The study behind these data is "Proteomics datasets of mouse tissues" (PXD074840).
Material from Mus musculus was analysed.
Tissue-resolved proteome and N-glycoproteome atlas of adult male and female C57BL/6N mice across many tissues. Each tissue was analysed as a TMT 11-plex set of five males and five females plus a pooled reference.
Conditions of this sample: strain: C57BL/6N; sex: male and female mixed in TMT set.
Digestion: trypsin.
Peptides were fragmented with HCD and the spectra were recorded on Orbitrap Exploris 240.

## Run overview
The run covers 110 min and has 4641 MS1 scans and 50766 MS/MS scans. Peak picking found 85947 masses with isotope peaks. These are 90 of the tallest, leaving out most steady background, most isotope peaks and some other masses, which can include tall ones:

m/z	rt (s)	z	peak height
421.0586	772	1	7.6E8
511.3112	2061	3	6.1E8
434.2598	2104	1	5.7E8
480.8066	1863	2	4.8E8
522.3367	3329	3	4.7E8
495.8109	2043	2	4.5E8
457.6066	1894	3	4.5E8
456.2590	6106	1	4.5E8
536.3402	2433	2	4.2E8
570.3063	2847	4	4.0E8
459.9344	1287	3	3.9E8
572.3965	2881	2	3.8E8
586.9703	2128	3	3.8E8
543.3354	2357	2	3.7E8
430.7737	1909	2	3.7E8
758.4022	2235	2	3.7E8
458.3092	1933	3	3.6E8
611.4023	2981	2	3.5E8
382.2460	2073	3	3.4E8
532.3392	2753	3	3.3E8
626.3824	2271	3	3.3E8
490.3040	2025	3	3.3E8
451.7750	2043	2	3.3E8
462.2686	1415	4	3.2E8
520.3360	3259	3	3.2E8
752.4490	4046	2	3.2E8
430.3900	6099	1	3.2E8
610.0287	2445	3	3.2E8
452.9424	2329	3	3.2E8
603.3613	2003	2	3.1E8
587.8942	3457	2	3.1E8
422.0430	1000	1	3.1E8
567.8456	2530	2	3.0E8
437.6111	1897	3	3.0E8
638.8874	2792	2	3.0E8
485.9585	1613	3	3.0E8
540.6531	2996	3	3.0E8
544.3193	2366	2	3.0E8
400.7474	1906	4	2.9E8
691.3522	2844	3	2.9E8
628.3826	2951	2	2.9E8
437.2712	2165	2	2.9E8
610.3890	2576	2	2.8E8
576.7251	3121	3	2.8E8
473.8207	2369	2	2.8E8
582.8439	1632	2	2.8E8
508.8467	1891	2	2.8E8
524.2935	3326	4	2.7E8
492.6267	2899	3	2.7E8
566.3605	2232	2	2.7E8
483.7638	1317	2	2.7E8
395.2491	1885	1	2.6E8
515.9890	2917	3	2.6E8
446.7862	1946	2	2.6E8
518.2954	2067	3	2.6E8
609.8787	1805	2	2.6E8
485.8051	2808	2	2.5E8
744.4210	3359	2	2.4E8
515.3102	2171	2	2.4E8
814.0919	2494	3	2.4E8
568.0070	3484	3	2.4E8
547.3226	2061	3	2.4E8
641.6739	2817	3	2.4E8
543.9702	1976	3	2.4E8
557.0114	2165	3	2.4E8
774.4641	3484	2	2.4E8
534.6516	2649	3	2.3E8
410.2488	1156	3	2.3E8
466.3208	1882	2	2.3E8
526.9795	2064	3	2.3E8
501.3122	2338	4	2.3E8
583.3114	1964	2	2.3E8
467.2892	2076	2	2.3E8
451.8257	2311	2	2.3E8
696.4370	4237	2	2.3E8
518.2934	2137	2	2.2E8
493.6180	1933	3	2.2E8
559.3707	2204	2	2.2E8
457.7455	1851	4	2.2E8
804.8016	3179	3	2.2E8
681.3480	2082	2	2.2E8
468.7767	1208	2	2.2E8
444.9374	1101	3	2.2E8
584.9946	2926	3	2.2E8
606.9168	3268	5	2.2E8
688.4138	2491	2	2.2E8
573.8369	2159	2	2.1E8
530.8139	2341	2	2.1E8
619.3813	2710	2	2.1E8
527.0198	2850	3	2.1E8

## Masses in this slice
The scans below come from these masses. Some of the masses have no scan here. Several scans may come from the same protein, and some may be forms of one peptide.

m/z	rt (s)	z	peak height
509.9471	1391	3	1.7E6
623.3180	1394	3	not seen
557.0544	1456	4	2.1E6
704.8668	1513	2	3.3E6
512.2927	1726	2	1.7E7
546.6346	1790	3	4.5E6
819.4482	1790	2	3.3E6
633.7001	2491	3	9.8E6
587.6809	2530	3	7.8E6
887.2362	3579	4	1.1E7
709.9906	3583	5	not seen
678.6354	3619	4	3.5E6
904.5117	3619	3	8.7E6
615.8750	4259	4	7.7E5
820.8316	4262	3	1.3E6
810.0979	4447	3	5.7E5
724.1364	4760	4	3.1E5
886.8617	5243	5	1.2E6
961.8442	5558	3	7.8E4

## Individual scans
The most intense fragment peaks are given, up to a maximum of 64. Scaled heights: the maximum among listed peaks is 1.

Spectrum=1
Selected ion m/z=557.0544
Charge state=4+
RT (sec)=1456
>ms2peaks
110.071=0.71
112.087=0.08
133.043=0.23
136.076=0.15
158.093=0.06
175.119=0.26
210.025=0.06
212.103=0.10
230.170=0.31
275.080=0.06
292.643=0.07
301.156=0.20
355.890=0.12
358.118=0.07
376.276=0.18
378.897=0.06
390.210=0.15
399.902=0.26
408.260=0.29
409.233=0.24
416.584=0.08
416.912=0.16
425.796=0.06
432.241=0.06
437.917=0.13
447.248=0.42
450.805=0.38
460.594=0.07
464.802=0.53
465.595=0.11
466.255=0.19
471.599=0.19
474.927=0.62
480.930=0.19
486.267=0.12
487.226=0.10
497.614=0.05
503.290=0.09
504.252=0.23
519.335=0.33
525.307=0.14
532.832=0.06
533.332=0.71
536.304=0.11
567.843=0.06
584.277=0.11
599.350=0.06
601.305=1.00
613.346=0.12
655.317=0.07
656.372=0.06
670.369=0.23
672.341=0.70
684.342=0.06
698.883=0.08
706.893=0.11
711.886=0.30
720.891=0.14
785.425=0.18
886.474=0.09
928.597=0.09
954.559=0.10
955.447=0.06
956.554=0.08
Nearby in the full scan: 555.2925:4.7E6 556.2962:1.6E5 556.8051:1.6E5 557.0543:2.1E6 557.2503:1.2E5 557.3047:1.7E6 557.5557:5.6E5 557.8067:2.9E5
Leading candidate: [+229.1629]-K[+229.1629]NNIHC[+57.0215]NTIAPNAGSR (very high, 99%)
Fragment assignments: 110.071 = H immonium | 112.087 = R-NH3 immonium | 133.043 = C(cam) immonium | 158.093 = y(1)-NH3 | 175.119 = y(1) | 212.103 = PN internal | 230.170 = cleaved tag | 275.080 = C[+57.0215]N internal | 292.643 = y(6)-NH3++ | 301.156 = y(6)++ | 355.890 = b(5)+++ | 390.210 = y(4) | 408.260 = b(3)++ | 409.233 = b(6)+++ | 447.248 = b(7)+++ | 464.802 = b(4)++ | 480.930 = b(8)+++ | 487.226 = y(5)-NH3 | 504.252 = y(5) | 533.332 = b(5)++ | 584.277 = y(6)-NH3 | 601.305 = y(6) | 613.346 = b(6)++ | 655.317 = y(7)-NH3 | 670.369 = b(7)++ | 672.341 = y(7) | 711.886 = b(8)-H2O++ | 720.891 = b(8)++ | 785.425 = y(8) | 886.474 = y(9) | 928.597 = b(4)

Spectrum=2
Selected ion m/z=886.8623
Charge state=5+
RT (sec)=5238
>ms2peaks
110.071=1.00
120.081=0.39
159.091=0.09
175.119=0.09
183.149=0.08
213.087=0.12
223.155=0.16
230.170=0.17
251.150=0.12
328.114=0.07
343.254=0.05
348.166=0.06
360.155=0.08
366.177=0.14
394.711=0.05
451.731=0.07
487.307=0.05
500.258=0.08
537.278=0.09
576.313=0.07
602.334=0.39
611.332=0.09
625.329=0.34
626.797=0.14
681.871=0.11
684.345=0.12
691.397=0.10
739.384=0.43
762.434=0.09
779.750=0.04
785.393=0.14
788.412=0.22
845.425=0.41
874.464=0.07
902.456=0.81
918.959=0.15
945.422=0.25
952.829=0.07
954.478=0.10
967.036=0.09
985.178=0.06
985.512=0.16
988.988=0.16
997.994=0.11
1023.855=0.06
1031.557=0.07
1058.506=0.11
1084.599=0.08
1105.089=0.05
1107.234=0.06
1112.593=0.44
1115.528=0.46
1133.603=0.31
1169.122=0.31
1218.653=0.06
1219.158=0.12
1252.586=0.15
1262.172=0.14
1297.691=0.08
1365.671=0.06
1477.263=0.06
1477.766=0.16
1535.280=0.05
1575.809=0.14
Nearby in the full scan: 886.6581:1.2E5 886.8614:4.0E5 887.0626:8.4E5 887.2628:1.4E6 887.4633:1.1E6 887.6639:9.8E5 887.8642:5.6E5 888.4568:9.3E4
Leading candidate: [+229.1629]-LSGDWNPLHIDPDFASVAGFEK[+229.1629]PILHGLC[+57.0215]TFGFSAR (very high, 99%)
Fragment assignments: 110.071 = H immonium | 120.081 = F immonium | 159.091 = W immonium | 175.119 = y(1) | 213.087 = DP internal | 223.155 = LH-CO internal | 230.170 = cleaved tag | 251.150 = LH internal | 328.114 = DPD internal | 343.254 = b(1) | 360.155 = PDF internal | 366.177 = HID internal | 487.307 = b(3) | 537.278 = y(5) | 576.313 = PLHID internal | 602.334 = b(4) | 625.329 = b(9)++ | 626.797 = y(11)++ | 681.871 = b(10)++ | 684.345 = y(6) | 691.397 = GFEK[+229.1629] internal | 739.384 = b(11)++ | 779.750 = y(19)+++ | 785.393 = y(7) | 788.412 = b(5) | 845.425 = b(13)++ | 874.464 = a(6) | 902.456 = b(6) | 918.959 = b(14)++ | 945.422 = y(8) | 952.829 = y(24)+++ | 954.478 = b(15)++ | 967.036 = y(15)++ | 985.178 = y(25)+++ | 985.512 = y(25)+++ 13C | 988.988 = b(16)-H2O++ | 997.994 = b(16)++ | 1031.557 = y(16)++ | 1058.506 = y(9) | 1084.599 = a(8) | 1105.089 = y(17)++ | 1112.593 = b(8) | 1115.528 = y(10) | 1133.603 = y(18)++ | 1169.122 = y(19)++ | 1218.653 = y(20)++ | 1219.158 = y(20)++ 13C | 1252.586 = y(11) | 1262.172 = y(21)++ | 1297.691 = y(22)++ | 1365.671 = y(12) | 1477.263 = y(25)++ | 1477.766 = b(11) | 1575.809 = y(14)

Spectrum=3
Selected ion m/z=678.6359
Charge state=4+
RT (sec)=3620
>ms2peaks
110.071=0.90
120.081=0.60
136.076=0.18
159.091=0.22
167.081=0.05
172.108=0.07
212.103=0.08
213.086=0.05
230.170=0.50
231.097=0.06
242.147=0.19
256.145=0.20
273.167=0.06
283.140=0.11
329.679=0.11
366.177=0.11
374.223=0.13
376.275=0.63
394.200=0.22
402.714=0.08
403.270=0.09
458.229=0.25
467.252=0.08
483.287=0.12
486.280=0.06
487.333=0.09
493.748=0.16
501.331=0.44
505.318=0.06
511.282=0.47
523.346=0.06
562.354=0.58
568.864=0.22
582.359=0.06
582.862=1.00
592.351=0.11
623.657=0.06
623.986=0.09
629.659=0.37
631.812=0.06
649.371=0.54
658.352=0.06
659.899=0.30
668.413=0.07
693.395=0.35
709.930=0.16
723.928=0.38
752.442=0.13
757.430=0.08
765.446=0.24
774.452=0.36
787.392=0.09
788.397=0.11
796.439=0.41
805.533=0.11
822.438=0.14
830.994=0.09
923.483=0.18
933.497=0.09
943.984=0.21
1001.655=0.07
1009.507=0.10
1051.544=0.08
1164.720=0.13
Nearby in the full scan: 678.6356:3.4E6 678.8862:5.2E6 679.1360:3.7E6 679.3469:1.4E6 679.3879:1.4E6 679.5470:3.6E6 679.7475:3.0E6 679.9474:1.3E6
Leading candidate: [+229.1629]-FAK[+229.1629]PVYPGQTLQTEMWK[+229.1629] (very high, 99%)
Fragment assignments: 120.081 = F immonium | 136.076 = Y immonium | 159.091 = W immonium | 213.086 = TE-H2O internal | 230.170 = cleaved tag | 231.097 = TE internal | 242.147 = LQ internal | 273.167 = y(2)-NH3++ | 283.140 = PGQ internal | 376.275 = y(1) | 402.714 = y(4)-H2O++ | 403.270 = b(3)++ | 501.331 = b(5)++ | 562.354 = y(2) | 582.862 = b(6)++ | 659.899 = b(8)++ | 693.395 = y(3) | 723.928 = b(9)++ | 765.446 = b(10)-H2O++ | 774.452 = b(10)++ | 805.533 = b(3) | 822.438 = y(4) | 830.994 = b(11)++ | 923.483 = y(5) | 1001.655 = b(5) | 1051.544 = y(6) | 1164.720 = b(6)
Apparently also in the isolation window: [+229.1629]-SGHFEQAIK[+229.1629]EGEDMIAEEHFGSEK[+229.1629], charge 5, m/z 679.35; its peaks: 374.223 = b(2) | 505.318 = y(2) | 511.282 = b(3) | 592.351 = y(3) | 649.371 = y(4) | 658.352 = b(4) | 787.392 = b(5) | 796.439 = y(5) | 933.497 = y(6)

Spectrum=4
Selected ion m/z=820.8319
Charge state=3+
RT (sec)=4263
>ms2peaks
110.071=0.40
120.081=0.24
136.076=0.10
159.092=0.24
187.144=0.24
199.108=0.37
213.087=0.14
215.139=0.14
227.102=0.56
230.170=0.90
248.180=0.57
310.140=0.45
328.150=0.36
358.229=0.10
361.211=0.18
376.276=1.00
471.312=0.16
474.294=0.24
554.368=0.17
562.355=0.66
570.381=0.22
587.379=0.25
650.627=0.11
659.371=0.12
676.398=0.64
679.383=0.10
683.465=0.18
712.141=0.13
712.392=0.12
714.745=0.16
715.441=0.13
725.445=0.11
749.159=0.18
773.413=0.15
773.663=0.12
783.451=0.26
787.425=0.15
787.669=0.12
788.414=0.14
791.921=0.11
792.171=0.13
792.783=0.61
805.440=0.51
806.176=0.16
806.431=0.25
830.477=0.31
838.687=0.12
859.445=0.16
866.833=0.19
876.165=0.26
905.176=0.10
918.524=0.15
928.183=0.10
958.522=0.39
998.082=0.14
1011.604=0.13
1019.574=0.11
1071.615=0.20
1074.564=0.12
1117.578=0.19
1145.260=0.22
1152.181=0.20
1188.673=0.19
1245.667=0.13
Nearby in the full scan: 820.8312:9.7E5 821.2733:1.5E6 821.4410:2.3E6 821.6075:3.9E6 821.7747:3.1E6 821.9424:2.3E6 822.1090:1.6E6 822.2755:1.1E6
Leading candidate: [+229.1629]-GALVIVNDLGGDFK[+229.1629]GIGK[+229.1629] (high, 90%)
Fragment assignments: 120.081 = F immonium | 230.170 = cleaved tag | 358.229 = b(2) | 376.276 = y(1) | 471.312 = b(3) | 554.368 = y(6)++ | 570.381 = b(4) | 683.465 = b(5) | 725.445 = y(10)++ | 1011.604 = b(8)

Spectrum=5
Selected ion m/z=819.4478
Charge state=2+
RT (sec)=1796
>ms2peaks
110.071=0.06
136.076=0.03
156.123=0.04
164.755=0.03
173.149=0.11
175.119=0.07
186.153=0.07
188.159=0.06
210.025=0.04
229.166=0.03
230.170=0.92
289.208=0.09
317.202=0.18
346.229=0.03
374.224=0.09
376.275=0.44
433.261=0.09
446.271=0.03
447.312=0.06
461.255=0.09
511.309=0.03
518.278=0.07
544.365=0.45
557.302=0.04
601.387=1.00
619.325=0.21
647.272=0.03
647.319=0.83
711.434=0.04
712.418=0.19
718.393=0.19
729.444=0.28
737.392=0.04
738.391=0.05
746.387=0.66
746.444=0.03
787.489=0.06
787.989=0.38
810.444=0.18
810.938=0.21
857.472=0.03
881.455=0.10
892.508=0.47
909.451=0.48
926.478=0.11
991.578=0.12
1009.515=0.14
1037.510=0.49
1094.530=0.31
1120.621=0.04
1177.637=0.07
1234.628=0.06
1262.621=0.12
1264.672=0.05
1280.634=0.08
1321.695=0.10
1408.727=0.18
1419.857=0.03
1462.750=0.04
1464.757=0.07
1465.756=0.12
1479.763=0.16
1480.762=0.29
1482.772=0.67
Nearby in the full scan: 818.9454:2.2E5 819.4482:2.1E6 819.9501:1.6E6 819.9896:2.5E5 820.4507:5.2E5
Leading candidate: [+229.1629]-SGSGEVYQGPAK[+229.1629] (very high, 99%)
Fragment assignments: 136.076 = Y immonium | 230.170 = cleaved tag | 289.208 = a(1) | 317.202 = b(1) | 346.229 = a(2) | 374.224 = b(2) | 376.275 = y(1) | 433.261 = a(3) | 447.312 = y(2) | 461.255 = b(3) | 518.278 = b(4) | 544.365 = y(3) | 601.387 = y(4) | 619.325 = a(5) | 647.319 = b(5) | 712.418 = y(5)-NH3 | 718.393 = a(6) | 729.444 = y(5) | 746.387 = b(6) | 810.444 = prec-H2O++ | 810.938 = prec-NH3++ | 881.455 = a(7) | 892.508 = y(6) | 909.451 = b(7) | 991.578 = y(7) | 1009.515 = a(8) | 1037.510 = b(8) | 1094.530 = b(9) | 1120.621 = y(8) | 1177.637 = y(9) | 1234.628 = a(11) | 1262.621 = b(11) | 1264.672 = y(10) | 1321.695 = y(11)

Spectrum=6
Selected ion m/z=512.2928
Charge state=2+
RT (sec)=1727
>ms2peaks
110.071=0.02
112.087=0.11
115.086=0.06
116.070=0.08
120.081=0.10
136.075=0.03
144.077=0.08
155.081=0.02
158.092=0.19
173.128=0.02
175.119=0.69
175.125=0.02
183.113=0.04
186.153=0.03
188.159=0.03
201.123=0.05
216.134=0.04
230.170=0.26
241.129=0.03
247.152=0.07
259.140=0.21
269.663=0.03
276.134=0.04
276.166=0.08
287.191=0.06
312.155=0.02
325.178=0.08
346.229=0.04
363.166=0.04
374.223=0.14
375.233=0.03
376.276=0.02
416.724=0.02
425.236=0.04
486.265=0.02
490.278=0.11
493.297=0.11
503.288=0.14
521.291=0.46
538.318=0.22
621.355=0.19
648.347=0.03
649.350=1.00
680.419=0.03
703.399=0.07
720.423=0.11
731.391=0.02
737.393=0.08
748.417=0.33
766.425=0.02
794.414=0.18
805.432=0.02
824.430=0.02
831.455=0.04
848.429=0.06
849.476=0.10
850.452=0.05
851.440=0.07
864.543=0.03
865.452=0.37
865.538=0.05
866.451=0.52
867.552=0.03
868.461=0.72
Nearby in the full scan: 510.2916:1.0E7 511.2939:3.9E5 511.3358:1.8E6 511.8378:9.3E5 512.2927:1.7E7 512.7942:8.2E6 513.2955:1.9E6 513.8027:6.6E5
Leading candidate: [+229.1629]-GSFQVTR (very high, 99%)
Fragment assignments: 112.087 = R-NH3 immonium | 120.081 = F immonium | 158.092 = y(1)-NH3 | 173.128 = VT-CO internal | 175.119 = y(1) | 183.113 = VT-H2O internal | 201.123 = VT internal | 230.170 = cleaved tag | 259.140 = y(2)-NH3 | 276.134 = FQ internal | 276.166 = y(2) | 287.191 = b(1) | 346.229 = a(2) | 363.166 = SFQ internal | 374.223 = b(2) | 375.233 = y(3) | 486.265 = y(4)-NH3 | 493.297 = a(3) | 503.288 = y(4) | 521.291 = b(3) | 621.355 = a(4) | 649.350 = b(4) | 720.423 = a(5) | 731.391 = b(5)-NH3 | 737.393 = y(6) | 748.417 = b(5) | 831.455 = b(6)-H2O

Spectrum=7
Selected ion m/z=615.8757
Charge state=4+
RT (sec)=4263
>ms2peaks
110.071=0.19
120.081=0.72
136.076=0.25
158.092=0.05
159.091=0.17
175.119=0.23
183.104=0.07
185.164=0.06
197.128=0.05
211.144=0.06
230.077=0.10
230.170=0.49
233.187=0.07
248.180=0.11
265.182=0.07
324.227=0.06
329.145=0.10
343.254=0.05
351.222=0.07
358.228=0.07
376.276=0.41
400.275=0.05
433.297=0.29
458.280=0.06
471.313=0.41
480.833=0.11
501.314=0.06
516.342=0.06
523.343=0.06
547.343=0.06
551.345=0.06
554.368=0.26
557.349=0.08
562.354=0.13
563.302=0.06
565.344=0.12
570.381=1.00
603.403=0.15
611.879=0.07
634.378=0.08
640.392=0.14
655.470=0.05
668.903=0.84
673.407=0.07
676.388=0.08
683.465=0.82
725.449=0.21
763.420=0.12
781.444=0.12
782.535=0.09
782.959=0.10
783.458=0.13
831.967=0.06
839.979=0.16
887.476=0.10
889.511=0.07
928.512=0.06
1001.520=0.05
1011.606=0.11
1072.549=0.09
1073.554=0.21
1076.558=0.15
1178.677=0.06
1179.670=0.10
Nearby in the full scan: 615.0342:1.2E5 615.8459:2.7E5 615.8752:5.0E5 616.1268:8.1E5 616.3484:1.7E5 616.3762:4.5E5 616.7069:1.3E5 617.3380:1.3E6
Same neutral mass as scan 4, at another charge and at about the same time. The peaks in common include scan 4's b(2), b(3), b(4), b(5), b(8), y(1), y(6)++ and y(10)++.
Leading candidate: [+229.1629]-GALVIVNDLGGDFK[+229.1629]GIGK[+229.1629] (very high, 99%)
Fragment assignments: 120.081 = F immonium | 230.077 = ND internal | 230.170 = cleaved tag | 265.182 = y(3)-NH3++ | 329.145 = VND internal | 358.228 = b(2) | 376.276 = y(1) | 433.297 = y(2) | 471.313 = b(3) | 480.833 = y(5)++ | 554.368 = y(6)++ | 562.354 = FK[+229.1629]G internal | 570.381 = b(4) | 603.403 = y(4) | 611.879 = y(7)++ | 640.392 = y(8)++ | 655.470 = a(5) | 668.903 = y(9)++ | 683.465 = b(5) | 725.449 = y(10)++ | 782.535 = b(6) | 782.959 = y(11)++ | 783.458 = y(11)++ 13C | 839.979 = y(12)++ | 889.511 = y(13)++ | 1011.606 = b(8)

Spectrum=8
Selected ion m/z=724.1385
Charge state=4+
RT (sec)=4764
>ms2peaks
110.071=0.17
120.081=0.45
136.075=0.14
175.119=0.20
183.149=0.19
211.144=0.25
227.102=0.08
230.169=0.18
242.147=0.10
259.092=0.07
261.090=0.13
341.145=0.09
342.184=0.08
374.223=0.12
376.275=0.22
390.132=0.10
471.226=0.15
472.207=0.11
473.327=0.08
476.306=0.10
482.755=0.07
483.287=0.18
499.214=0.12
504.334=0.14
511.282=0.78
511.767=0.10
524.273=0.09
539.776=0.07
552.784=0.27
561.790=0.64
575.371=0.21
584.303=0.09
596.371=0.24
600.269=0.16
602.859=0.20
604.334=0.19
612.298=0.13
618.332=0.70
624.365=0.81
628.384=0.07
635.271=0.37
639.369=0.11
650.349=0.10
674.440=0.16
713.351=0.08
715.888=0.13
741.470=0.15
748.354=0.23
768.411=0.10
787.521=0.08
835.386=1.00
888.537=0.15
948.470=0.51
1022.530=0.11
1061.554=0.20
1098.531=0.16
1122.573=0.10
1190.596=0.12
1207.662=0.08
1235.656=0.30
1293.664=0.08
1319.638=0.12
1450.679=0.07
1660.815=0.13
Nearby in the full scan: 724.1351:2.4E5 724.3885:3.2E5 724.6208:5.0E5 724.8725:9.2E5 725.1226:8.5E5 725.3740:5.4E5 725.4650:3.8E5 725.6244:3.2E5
Leading candidate: [+229.1629]-FVYEGSADFSC[+57.0215]LPTFGVIVAQK[+229.1629] (high, 90%)
Fragment assignments: 120.081 = F immonium | 136.075 = Y immonium | 230.169 = cleaved tag | 376.275 = y(1) | 476.306 = b(2) | 504.334 = y(2) | 575.371 = y(3) | 596.371 = y(9)++ | 639.369 = b(3) | 674.440 = y(4) | 768.411 = b(4) | 787.521 = y(5) | 1098.531 = b(8)
Apparently also in the isolation window: [+229.1629]-GSHIPENTGIPLMEELISIYC[+57.0215]HR, charge 4, m/z 724.62; its peaks: 175.119 = y(1) | 374.223 = b(2) | 472.207 = y(3) | 511.282 = b(3) | 624.365 = b(4) | 635.271 = y(4) | 748.354 = y(5) | 835.386 = y(6) | 948.470 = y(7) | 1061.554 = y(8) | 1122.573 = b(9) | 1190.596 = y(9) | 1235.656 = b(10) | 1319.638 = y(10) | 1450.679 = y(11) | 1660.815 = y(13)

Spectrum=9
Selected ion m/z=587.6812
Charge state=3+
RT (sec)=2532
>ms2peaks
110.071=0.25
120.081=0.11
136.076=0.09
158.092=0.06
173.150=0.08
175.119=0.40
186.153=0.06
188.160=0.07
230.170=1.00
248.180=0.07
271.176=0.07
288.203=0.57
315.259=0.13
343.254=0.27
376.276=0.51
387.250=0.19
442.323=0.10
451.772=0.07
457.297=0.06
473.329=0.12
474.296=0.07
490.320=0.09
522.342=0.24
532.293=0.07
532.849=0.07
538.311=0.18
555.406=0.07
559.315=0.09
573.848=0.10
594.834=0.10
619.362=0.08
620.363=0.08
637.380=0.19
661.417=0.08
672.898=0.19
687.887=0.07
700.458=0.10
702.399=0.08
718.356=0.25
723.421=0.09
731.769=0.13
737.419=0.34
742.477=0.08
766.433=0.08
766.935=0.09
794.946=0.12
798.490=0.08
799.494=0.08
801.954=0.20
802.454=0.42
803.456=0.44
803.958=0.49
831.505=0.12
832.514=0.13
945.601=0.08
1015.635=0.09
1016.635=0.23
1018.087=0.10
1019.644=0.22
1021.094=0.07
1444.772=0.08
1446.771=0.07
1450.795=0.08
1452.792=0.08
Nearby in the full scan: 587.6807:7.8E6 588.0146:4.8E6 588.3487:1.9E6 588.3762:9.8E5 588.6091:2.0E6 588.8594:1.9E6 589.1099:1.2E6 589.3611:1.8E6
Leading candidate: [+229.1629]-GSSAADK[+229.1629]VVAEIR (very high, 99%)
Fragment assignments: 158.092 = y(1)-NH3 | 175.119 = y(1) | 230.170 = cleaved tag | 271.176 = y(2)-NH3 | 288.203 = y(2) | 522.342 = y(7)++ | 532.293 = b(4) | 538.311 = b(7)++ | 637.380 = b(9)++ | 672.898 = b(10)++ | 718.356 = b(6) | 737.419 = b(11)++

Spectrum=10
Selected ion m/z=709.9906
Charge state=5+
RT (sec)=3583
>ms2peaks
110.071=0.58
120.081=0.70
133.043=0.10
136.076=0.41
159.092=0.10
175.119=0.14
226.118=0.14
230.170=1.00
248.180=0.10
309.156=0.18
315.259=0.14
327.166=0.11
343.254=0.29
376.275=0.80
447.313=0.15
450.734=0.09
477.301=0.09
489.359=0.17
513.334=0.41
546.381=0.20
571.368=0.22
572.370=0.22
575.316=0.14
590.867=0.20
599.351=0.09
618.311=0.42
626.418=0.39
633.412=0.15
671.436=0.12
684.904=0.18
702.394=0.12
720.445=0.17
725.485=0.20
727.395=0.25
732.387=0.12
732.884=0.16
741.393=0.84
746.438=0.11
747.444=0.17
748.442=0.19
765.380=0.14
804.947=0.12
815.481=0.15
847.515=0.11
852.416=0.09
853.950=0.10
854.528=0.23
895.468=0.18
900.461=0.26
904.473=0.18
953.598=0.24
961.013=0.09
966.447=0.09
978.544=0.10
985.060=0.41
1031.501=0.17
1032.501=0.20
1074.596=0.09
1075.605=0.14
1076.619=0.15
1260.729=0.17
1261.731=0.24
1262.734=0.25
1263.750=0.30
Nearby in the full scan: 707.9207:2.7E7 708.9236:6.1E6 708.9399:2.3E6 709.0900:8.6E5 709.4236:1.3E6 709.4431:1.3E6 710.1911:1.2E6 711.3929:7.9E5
Leading candidate: [+229.1629]-IC[+57.0215]DFSNASK[+229.1629]PQTIQESTGGIVEVLHK[+229.1629] (very high, 99%)
Fragment assignments: 110.071 = H immonium | 120.081 = F immonium | 133.043 = C(cam) immonium | 226.118 = PQ internal | 230.170 = cleaved tag | 309.156 = PQT-H2O internal | 315.259 = a(1) | 327.166 = PQT internal | 343.254 = b(1) | 376.275 = y(1) | 477.301 = y(6)++ | 513.334 = y(2) | 590.867 = y(9)++ | 618.311 = b(3) | 626.418 = y(3) | 684.904 = y(11)++ | 725.485 = y(4) | 732.387 = b(9)-H2O++ | 732.884 = b(9)-NH3++ | 741.393 = b(9)++ | 765.380 = b(4) | 804.947 = y(13)-NH3++ | 852.416 = b(5) | 853.950 = b(11)++ | 854.528 = y(5) | 895.468 = b(12)-H2O++ | 904.473 = b(12)++ | 953.598 = y(6) | 961.013 = b(13)++ | 966.447 = b(6) | 1263.750 = y(10)-H2O

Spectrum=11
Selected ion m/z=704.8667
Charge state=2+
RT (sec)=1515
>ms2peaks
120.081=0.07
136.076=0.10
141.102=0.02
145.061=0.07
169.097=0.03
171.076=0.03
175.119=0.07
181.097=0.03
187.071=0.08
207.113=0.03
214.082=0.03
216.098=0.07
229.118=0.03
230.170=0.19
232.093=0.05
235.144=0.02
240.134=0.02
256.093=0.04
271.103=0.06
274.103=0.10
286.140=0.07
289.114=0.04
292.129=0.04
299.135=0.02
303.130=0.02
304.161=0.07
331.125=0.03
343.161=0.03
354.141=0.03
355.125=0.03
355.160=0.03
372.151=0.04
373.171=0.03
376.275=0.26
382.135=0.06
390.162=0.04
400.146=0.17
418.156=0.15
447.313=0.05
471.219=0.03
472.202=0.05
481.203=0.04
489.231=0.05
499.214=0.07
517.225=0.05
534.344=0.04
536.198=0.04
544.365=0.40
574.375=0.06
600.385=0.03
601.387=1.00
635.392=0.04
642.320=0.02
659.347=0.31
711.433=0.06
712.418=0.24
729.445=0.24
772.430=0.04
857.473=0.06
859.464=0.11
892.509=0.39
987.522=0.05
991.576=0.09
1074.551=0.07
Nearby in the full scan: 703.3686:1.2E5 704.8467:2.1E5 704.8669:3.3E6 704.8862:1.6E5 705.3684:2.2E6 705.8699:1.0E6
Compared with scan 5, the neutral mass is about 229.16 Da lighter. The peaks in common include scan 5's y(1), y(2), y(3), y(4), y(5), y(6) and y(7). Moved by the same mass: scan 5's b(2) to 145.061, b(3) to 232.093, b(4) to 289.114, b(5) to 418.156, b(6) to 517.225.
Leading candidate: SGSGEVYQGPAK[+229.1629] (very high, 99%)
Fragment assignments: 136.076 = Y immonium | 141.102 = PA-CO internal | 145.061 = b(2) | 169.097 = PA internal | 187.071 = GE internal | 214.082 = b(3)-H2O | 229.118 = EV internal | 230.170 = cleaved tag | 232.093 = b(3) | 256.093 = SGE-H2O internal | 271.103 = b(4)-H2O | 274.103 = SGE internal | 286.140 = GEV internal | 289.114 = b(4) | 292.129 = YQ internal | 331.125 = GSGE internal | 373.171 = SGEV internal | 376.275 = y(1) | 390.162 = a(5) | 400.146 = b(5)-H2O | 418.156 = b(5) | 447.313 = y(2) | 489.231 = a(6) | 499.214 = b(6)-H2O | 517.225 = b(6) | 544.365 = y(3) | 601.387 = y(4) | 712.418 = y(5)-NH3 | 729.445 = y(5) | 892.509 = y(6) | 991.576 = y(7)

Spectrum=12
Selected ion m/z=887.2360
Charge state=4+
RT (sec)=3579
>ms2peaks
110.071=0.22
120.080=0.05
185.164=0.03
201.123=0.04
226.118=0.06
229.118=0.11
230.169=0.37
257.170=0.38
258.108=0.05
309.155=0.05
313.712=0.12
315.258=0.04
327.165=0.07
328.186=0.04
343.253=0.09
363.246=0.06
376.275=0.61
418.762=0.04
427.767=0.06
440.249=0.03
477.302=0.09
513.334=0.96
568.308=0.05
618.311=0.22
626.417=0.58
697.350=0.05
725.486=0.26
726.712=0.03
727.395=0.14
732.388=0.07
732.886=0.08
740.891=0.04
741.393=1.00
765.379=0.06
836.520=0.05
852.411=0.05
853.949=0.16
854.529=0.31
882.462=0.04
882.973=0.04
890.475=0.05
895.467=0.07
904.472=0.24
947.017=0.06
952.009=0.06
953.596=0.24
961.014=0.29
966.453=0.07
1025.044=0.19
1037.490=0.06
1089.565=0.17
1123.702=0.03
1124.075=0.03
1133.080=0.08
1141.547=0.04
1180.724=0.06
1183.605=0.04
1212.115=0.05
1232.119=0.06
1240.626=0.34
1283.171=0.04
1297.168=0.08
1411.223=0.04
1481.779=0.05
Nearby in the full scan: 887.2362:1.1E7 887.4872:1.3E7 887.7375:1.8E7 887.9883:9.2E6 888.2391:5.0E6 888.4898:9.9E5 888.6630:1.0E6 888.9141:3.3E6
Same neutral mass as scan 10, in a different charge state and at about the same time. The peaks in common include scan 10's b(13)++, y(1), y(2), y(3), y(4), y(5), y(6) and y(6)++.
Leading candidate: [+229.1629]-IC[+57.0215]DFSNASK[+229.1629]PQTIQESTGGIVEVLHK[+229.1629] (very high, 99%)
Fragment assignments: 110.071 = H immonium | 120.080 = F immonium | 201.123 = VE-CO internal | 226.118 = PQ internal | 229.118 = VE internal | 230.169 = cleaved tag | 257.170 = y(2)++ | 258.108 = QE internal | 309.155 = PQT-H2O internal | 313.712 = y(3)++ | 315.258 = a(1) | 327.165 = PQT internal | 328.186 = VEV internal | 343.253 = b(1) | 363.246 = y(4)++ | 376.275 = y(1) | 418.762 = y(5)-H2O++ | 427.767 = y(5)++ | 440.249 = PQTI internal | 477.302 = y(6)++ | 513.334 = y(2) | 568.308 = PQTIQ internal | 618.311 = b(3) | 626.417 = y(3) | 697.350 = PQTIQE internal | 725.486 = y(4) | 732.388 = b(9)-H2O++ | 732.886 = b(9)-NH3++ | 741.393 = b(9)++ | 765.379 = b(4) | 836.520 = y(5)-H2O | 852.411 = b(5) | 853.949 = b(11)++ | 854.529 = y(5) | 882.973 = prec-NH3++++ | 895.467 = b(12)-H2O++ | 904.472 = b(12)++ | 952.009 = b(13)-H2O++ | 953.596 = y(6) | 961.014 = b(13)++ | 966.453 = b(6) | 1025.044 = b(14)++ | 1037.490 = b(7) | 1089.565 = b(15)++ | 1123.702 = y(8) | 1124.075 = b(16)-H2O++ | 1133.080 = b(16)++ | 1180.724 = y(9) | 1183.605 = b(17)++ | 1212.115 = b(18)++ | 1232.119 = b(19)-NH3++ | 1240.626 = b(19)++ | 1297.168 = b(20)++ | 1411.223 = b(22)++ | 1481.779 = b(9)

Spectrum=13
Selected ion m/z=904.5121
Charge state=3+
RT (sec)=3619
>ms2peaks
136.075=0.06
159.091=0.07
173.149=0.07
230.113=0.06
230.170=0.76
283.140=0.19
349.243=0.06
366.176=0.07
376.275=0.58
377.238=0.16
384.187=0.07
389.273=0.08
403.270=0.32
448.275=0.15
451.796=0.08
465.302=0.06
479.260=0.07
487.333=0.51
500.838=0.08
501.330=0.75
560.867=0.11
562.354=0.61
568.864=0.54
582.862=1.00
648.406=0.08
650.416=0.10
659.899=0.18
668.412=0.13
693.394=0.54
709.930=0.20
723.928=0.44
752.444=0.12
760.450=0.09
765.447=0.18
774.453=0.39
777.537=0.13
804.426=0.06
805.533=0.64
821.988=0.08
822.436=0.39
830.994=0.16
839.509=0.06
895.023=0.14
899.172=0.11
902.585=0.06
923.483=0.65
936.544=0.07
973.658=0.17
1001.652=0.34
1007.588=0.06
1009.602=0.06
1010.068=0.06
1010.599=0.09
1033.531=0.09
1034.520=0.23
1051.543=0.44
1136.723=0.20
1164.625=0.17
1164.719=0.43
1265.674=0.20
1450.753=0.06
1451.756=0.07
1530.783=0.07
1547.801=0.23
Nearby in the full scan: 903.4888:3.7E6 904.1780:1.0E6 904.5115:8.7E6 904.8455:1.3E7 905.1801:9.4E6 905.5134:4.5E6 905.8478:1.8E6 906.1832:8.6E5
Same neutral mass as scan 3, in a different charge state and at about the same time. Shared peaks include that scan's b(10)++, b(11)++, y(1), y(2), y(3), y(4), y(5) and y(6).
Leading candidate: [+229.1629]-FAK[+229.1629]PVYPGQTLQTEMWK[+229.1629] (very high, 99%)
Fragment assignments: 136.075 = Y immonium | 159.091 = W immonium | 230.113 = QT internal | 230.170 = cleaved tag | 283.140 = PGQ internal | 349.243 = a(1) | 376.275 = y(1) | 377.238 = b(1) | 384.187 = PGQT internal | 403.270 = b(3)++ | 448.275 = b(2) | 451.796 = b(4)++ | 501.330 = b(5)++ | 562.354 = y(2) | 582.862 = b(6)++ | 659.899 = b(8)++ | 693.394 = y(3) | 723.928 = b(9)++ | 765.447 = b(10)-H2O++ | 774.453 = b(10)++ | 777.537 = a(3) | 804.426 = y(4)-H2O | 805.533 = b(3) | 821.988 = b(11)-H2O++ | 822.436 = y(4) | 830.994 = b(11)++ | 895.023 = b(12)++ | 902.585 = b(4) | 923.483 = y(5) | 936.544 = b(13)-H2O++ | 973.658 = a(5) | 1001.652 = b(5) | 1010.068 = b(14)++ | 1033.531 = y(6)-H2O | 1034.520 = y(6)-NH3 | 1051.543 = y(6) | 1136.723 = a(6) | 1164.625 = y(7) | 1164.719 = b(6) | 1265.674 = y(8) | 1450.753 = y(10) | 1451.756 = y(10) 13C | 1530.783 = y(11)-NH3 | 1547.801 = y(11)

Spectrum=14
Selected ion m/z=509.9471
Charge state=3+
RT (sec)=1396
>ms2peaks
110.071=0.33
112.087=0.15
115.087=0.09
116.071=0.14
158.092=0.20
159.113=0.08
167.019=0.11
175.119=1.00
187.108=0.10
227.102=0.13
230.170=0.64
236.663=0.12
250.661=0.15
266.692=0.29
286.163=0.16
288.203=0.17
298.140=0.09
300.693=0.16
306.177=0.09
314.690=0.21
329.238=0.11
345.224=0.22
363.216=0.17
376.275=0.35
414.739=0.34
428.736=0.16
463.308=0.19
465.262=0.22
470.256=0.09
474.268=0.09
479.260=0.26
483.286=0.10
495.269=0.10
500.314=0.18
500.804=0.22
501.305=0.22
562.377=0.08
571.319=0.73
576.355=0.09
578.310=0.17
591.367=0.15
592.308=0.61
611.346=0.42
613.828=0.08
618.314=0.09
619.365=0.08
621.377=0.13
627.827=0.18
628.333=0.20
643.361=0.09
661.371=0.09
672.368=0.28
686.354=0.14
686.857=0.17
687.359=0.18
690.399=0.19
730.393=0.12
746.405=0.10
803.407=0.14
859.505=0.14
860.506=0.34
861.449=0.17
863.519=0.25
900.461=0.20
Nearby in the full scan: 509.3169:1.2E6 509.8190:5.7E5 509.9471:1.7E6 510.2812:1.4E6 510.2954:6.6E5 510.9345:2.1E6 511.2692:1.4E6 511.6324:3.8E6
Leading candidate: [+229.1629]-RNQPMTPEAVR (very high, 99%)
Fragment assignments: 112.087 = R-NH3 immonium | 158.092 = y(1)-NH3 | 175.119 = y(1) | 227.102 = PE internal | 230.170 = cleaved tag | 250.661 = b(2)++ | 286.163 = y(5)++ | 298.140 = PEA internal | 306.177 = b(3)-NH3++ | 314.690 = b(3)++ | 345.224 = y(3) | 363.216 = b(4)++ | 428.736 = b(5)++ | 470.256 = b(6)-H2O++ | 474.268 = y(4) | 479.260 = b(6)++ | 483.286 = b(2)-NH3 | 500.314 = b(2) | 571.319 = y(5) | 592.308 = b(8)++ | 611.346 = b(3)-NH3 | 627.827 = b(9)++ | 628.333 = b(9)++ 13C | 672.368 = y(6) | 803.407 = y(7) | 900.461 = y(8)

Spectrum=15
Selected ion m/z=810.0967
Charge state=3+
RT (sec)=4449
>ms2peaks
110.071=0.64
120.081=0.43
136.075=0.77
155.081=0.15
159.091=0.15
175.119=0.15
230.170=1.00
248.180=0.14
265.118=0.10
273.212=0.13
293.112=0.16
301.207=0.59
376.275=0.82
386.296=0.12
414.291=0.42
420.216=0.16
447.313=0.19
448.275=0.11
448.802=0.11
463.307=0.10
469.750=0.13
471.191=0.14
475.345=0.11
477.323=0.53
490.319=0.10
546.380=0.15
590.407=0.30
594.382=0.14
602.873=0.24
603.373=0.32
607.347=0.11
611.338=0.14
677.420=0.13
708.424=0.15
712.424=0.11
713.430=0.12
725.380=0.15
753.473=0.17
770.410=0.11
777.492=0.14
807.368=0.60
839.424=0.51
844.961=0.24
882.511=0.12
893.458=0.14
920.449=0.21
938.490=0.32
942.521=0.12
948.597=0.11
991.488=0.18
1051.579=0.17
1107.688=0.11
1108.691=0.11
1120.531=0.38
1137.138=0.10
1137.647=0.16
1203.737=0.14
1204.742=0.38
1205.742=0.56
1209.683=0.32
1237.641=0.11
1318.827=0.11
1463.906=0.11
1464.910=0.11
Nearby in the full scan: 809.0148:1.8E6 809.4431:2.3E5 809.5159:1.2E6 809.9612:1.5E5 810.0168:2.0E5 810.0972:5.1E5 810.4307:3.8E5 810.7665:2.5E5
Leading candidate: [+229.1629]-SMMNGGLAEVPGLSFNFAK[+229.1629] (very high, 99%)
Fragment assignments: 120.081 = F immonium | 230.170 = cleaved tag | 376.275 = y(1) | 447.313 = y(2) | 594.382 = y(3) | 708.424 = y(4) | 807.368 = b(6) | 920.449 = b(7) | 942.521 = y(6) | 991.488 = b(8) | 1120.531 = b(9) | 1209.683 = y(9)

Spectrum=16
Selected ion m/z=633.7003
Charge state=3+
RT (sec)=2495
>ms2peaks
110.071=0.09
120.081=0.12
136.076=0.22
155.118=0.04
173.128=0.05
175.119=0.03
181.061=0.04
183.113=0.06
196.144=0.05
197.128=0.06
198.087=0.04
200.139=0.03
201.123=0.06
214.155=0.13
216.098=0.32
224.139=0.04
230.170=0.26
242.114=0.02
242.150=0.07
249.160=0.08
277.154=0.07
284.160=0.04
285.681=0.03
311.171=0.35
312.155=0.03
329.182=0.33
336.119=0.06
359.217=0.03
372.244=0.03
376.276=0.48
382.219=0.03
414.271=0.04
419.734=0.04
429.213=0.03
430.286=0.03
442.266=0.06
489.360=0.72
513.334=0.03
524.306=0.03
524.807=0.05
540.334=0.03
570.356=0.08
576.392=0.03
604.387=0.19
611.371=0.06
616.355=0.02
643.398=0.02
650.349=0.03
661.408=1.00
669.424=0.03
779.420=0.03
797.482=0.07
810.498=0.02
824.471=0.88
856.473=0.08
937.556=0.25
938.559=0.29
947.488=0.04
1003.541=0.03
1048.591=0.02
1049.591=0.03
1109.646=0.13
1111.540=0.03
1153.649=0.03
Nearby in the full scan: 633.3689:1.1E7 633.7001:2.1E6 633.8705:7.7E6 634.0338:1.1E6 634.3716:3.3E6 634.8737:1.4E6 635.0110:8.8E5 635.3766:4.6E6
Leading candidate: [+229.1629]-AAPAATSGFVGAVGHK[+229.1629] (high, 90%)
Fragment assignments: 110.071 = H immonium | 120.081 = F immonium | 230.170 = cleaved tag | 285.681 = y(3)++ | 372.244 = b(2) | 376.276 = y(1) | 513.334 = y(2) | 540.334 = b(4) | 570.356 = y(3) | 611.371 = b(5) | 669.424 = y(4) | 797.482 = y(6) | 856.473 = b(8) | 1003.541 = b(9)

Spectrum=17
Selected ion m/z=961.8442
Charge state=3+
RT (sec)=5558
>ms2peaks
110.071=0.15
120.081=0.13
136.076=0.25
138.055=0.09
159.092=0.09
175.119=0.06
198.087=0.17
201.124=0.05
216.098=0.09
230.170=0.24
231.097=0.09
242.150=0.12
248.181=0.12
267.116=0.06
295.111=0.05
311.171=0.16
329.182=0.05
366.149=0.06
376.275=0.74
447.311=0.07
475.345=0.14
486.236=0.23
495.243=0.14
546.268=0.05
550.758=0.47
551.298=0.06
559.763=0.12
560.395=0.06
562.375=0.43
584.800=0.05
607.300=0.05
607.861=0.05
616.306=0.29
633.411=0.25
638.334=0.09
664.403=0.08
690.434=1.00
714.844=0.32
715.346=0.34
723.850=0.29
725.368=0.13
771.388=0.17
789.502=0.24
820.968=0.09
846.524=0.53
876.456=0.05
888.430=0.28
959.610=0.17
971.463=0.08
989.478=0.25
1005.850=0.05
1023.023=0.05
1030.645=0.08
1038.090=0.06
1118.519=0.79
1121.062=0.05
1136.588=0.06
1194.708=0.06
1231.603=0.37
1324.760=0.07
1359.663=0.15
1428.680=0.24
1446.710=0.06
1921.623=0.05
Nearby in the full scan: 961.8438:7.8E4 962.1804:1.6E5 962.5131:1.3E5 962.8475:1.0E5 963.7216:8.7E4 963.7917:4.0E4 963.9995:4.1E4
Leading candidate: [+229.1629]-SFSSSYTELQSIMYALGVGASVK[+229.1629] (very high, 99%)
Fragment assignments: 120.081 = F immonium | 136.076 = Y immonium | 198.087 = QS-H2O internal | 201.124 = SI internal | 216.098 = QS internal | 230.170 = cleaved tag | 231.097 = TE internal | 242.150 = LQ internal | 267.116 = MY-CO internal | 295.111 = MY internal | 311.171 = LQS-H2O internal | 329.182 = LQS internal | 366.149 = MYA internal | 376.275 = y(1) | 475.345 = y(2) | 551.298 = b(3) | 562.375 = y(3) | 633.411 = y(4) | 638.334 = b(4) | 690.434 = y(5) | 725.368 = b(5) | 789.502 = y(6) | 846.524 = y(7) | 888.430 = b(6) | 959.610 = y(8) | 971.463 = b(7)-H2O | 989.478 = b(7) | 1030.645 = y(9) | 1118.519 = b(8) | 1231.603 = b(9) | 1324.760 = y(11) | 1359.663 = b(10) | 1428.680 = b(11)-H2O

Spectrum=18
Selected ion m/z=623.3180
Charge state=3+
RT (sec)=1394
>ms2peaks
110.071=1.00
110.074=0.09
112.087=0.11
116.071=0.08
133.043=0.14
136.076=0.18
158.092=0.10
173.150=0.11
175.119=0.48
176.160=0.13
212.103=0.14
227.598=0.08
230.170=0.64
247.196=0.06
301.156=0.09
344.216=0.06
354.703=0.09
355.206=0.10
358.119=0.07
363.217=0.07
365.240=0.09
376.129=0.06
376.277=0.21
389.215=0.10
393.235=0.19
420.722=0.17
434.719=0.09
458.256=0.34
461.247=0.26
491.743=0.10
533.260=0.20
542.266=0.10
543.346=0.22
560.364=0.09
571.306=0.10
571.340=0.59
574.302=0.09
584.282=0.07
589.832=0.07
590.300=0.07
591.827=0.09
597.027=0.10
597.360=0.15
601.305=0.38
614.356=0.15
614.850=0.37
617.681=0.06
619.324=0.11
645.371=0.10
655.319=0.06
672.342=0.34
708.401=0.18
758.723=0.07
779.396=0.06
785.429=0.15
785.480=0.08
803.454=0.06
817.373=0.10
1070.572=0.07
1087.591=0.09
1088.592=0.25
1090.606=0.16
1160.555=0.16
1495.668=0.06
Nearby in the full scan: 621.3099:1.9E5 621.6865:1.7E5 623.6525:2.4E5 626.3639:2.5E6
Relative to scan 1, the neutral mass is about 357.26 Da lighter. The peaks in common include that scan's y(1), y(6), y(6)++, y(7) and y(8). Shifted by that mass, divided by the ion's charge: scan 1's b(4) to 571.340 (b(3) here), b(5)++ to 354.703 (b(4)++ here), b(6)++ to 434.719 (b(5)++ here), b(7)++ to 491.743 (b(6)++ here), b(8)++ to 542.266 (b(7)++ here).
Leading candidate: [+229.1629]-NNIHC[+57.0215]NTIAPNAGSR (very high, 99%)
Fragment assignments: 110.071 = H immonium | 112.087 = R-NH3 immonium | 133.043 = C(cam) immonium | 158.092 = y(1)-NH3 | 175.119 = y(1) | 212.103 = PN internal | 230.170 = cleaved tag | 301.156 = y(6)++ | 344.216 = b(1) | 354.703 = b(4)++ | 358.119 = C[+57.0215]NT-H2O internal | 376.129 = C[+57.0215]NT internal | 434.719 = b(5)++ | 458.256 = b(2) | 491.743 = b(6)++ | 533.260 = b(7)-H2O++ | 542.266 = b(7)++ | 543.346 = a(3) | 571.340 = b(3) | 584.282 = y(6)-NH3 | 590.300 = b(8)-NH3++ | 601.305 = y(6) | 655.319 = y(7)-NH3 | 672.342 = y(7) | 708.401 = b(4) | 785.429 = y(8) | 1160.555 = y(11)

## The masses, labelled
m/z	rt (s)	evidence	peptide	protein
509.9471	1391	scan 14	[+229.1629]-RNQPMTPEAVR	Hsd17b4
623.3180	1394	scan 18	[+229.1629]-NNIHC[+57.0215]NTIAPNAGSR	Hsd17b4
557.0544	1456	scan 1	[+229.1629]-K[+229.1629]NNIHC[+57.0215]NTIAPNAGSR	Hsd17b4
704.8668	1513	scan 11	SGSGEVYQGPAK[+229.1629]	Hsd17b4
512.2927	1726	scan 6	[+229.1629]-GSFQVTR	Hsd17b4
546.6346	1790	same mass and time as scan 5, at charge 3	[+229.1629]-SGSGEVYQGPAK[+229.1629]	Hsd17b4
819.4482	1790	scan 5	[+229.1629]-SGSGEVYQGPAK[+229.1629]	Hsd17b4
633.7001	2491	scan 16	[+229.1629]-AAPAATSGFVGAVGHK[+229.1629]	Hsd17b4
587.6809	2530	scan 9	[+229.1629]-GSSAADK[+229.1629]VVAEIR	Hsd17b4
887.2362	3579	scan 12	[+229.1629]-IC[+57.0215]DFSNASK[+229.1629]PQTIQESTGGIVEVLHK[+229.1629]	Hsd17b4
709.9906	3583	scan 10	[+229.1629]-IC[+57.0215]DFSNASK[+229.1629]PQTIQESTGGIVEVLHK[+229.1629]	Hsd17b4
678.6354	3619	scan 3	[+229.1629]-FAK[+229.1629]PVYPGQTLQTEMWK[+229.1629]	Hsd17b4
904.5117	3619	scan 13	[+229.1629]-FAK[+229.1629]PVYPGQTLQTEMWK[+229.1629]	Hsd17b4
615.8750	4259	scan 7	[+229.1629]-GALVIVNDLGGDFK[+229.1629]GIGK[+229.1629]	Hsd17b4
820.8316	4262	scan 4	[+229.1629]-GALVIVNDLGGDFK[+229.1629]GIGK[+229.1629]	Hsd17b4
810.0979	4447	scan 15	[+229.1629]-SMMNGGLAEVPGLSFNFAK[+229.1629]	Hsd17b4
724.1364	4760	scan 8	[+229.1629]-FVYEGSADFSC[+57.0215]LPTFGVIVAQK[+229.1629]	Hsd17b4
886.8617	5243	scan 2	[+229.1629]-LSGDWNPLHIDPDFASVAGFEK[+229.1629]PILHGLC[+57.0215]TFGFSAR	Hsd17b4
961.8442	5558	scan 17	[+229.1629]-SFSSSYTELQSIMYALGVGASVK[+229.1629]	Hsd17b4

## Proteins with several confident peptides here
- Scans 1, 2, 3, 4, 5, 6, 7, 8, 9, 10, 11, 12, 13, 14, 15, 16, 17 and 18: 14 peptides of Peroxisomal multifunctional enzyme type 2 (Hsd17b4, P51660). These scans cover residues 33-63, 126-132, 184-199, 260-270, 276-301, 315-330, 333-355, 362-402, 506-541, 562-578 and 669-680 of its 735 residues.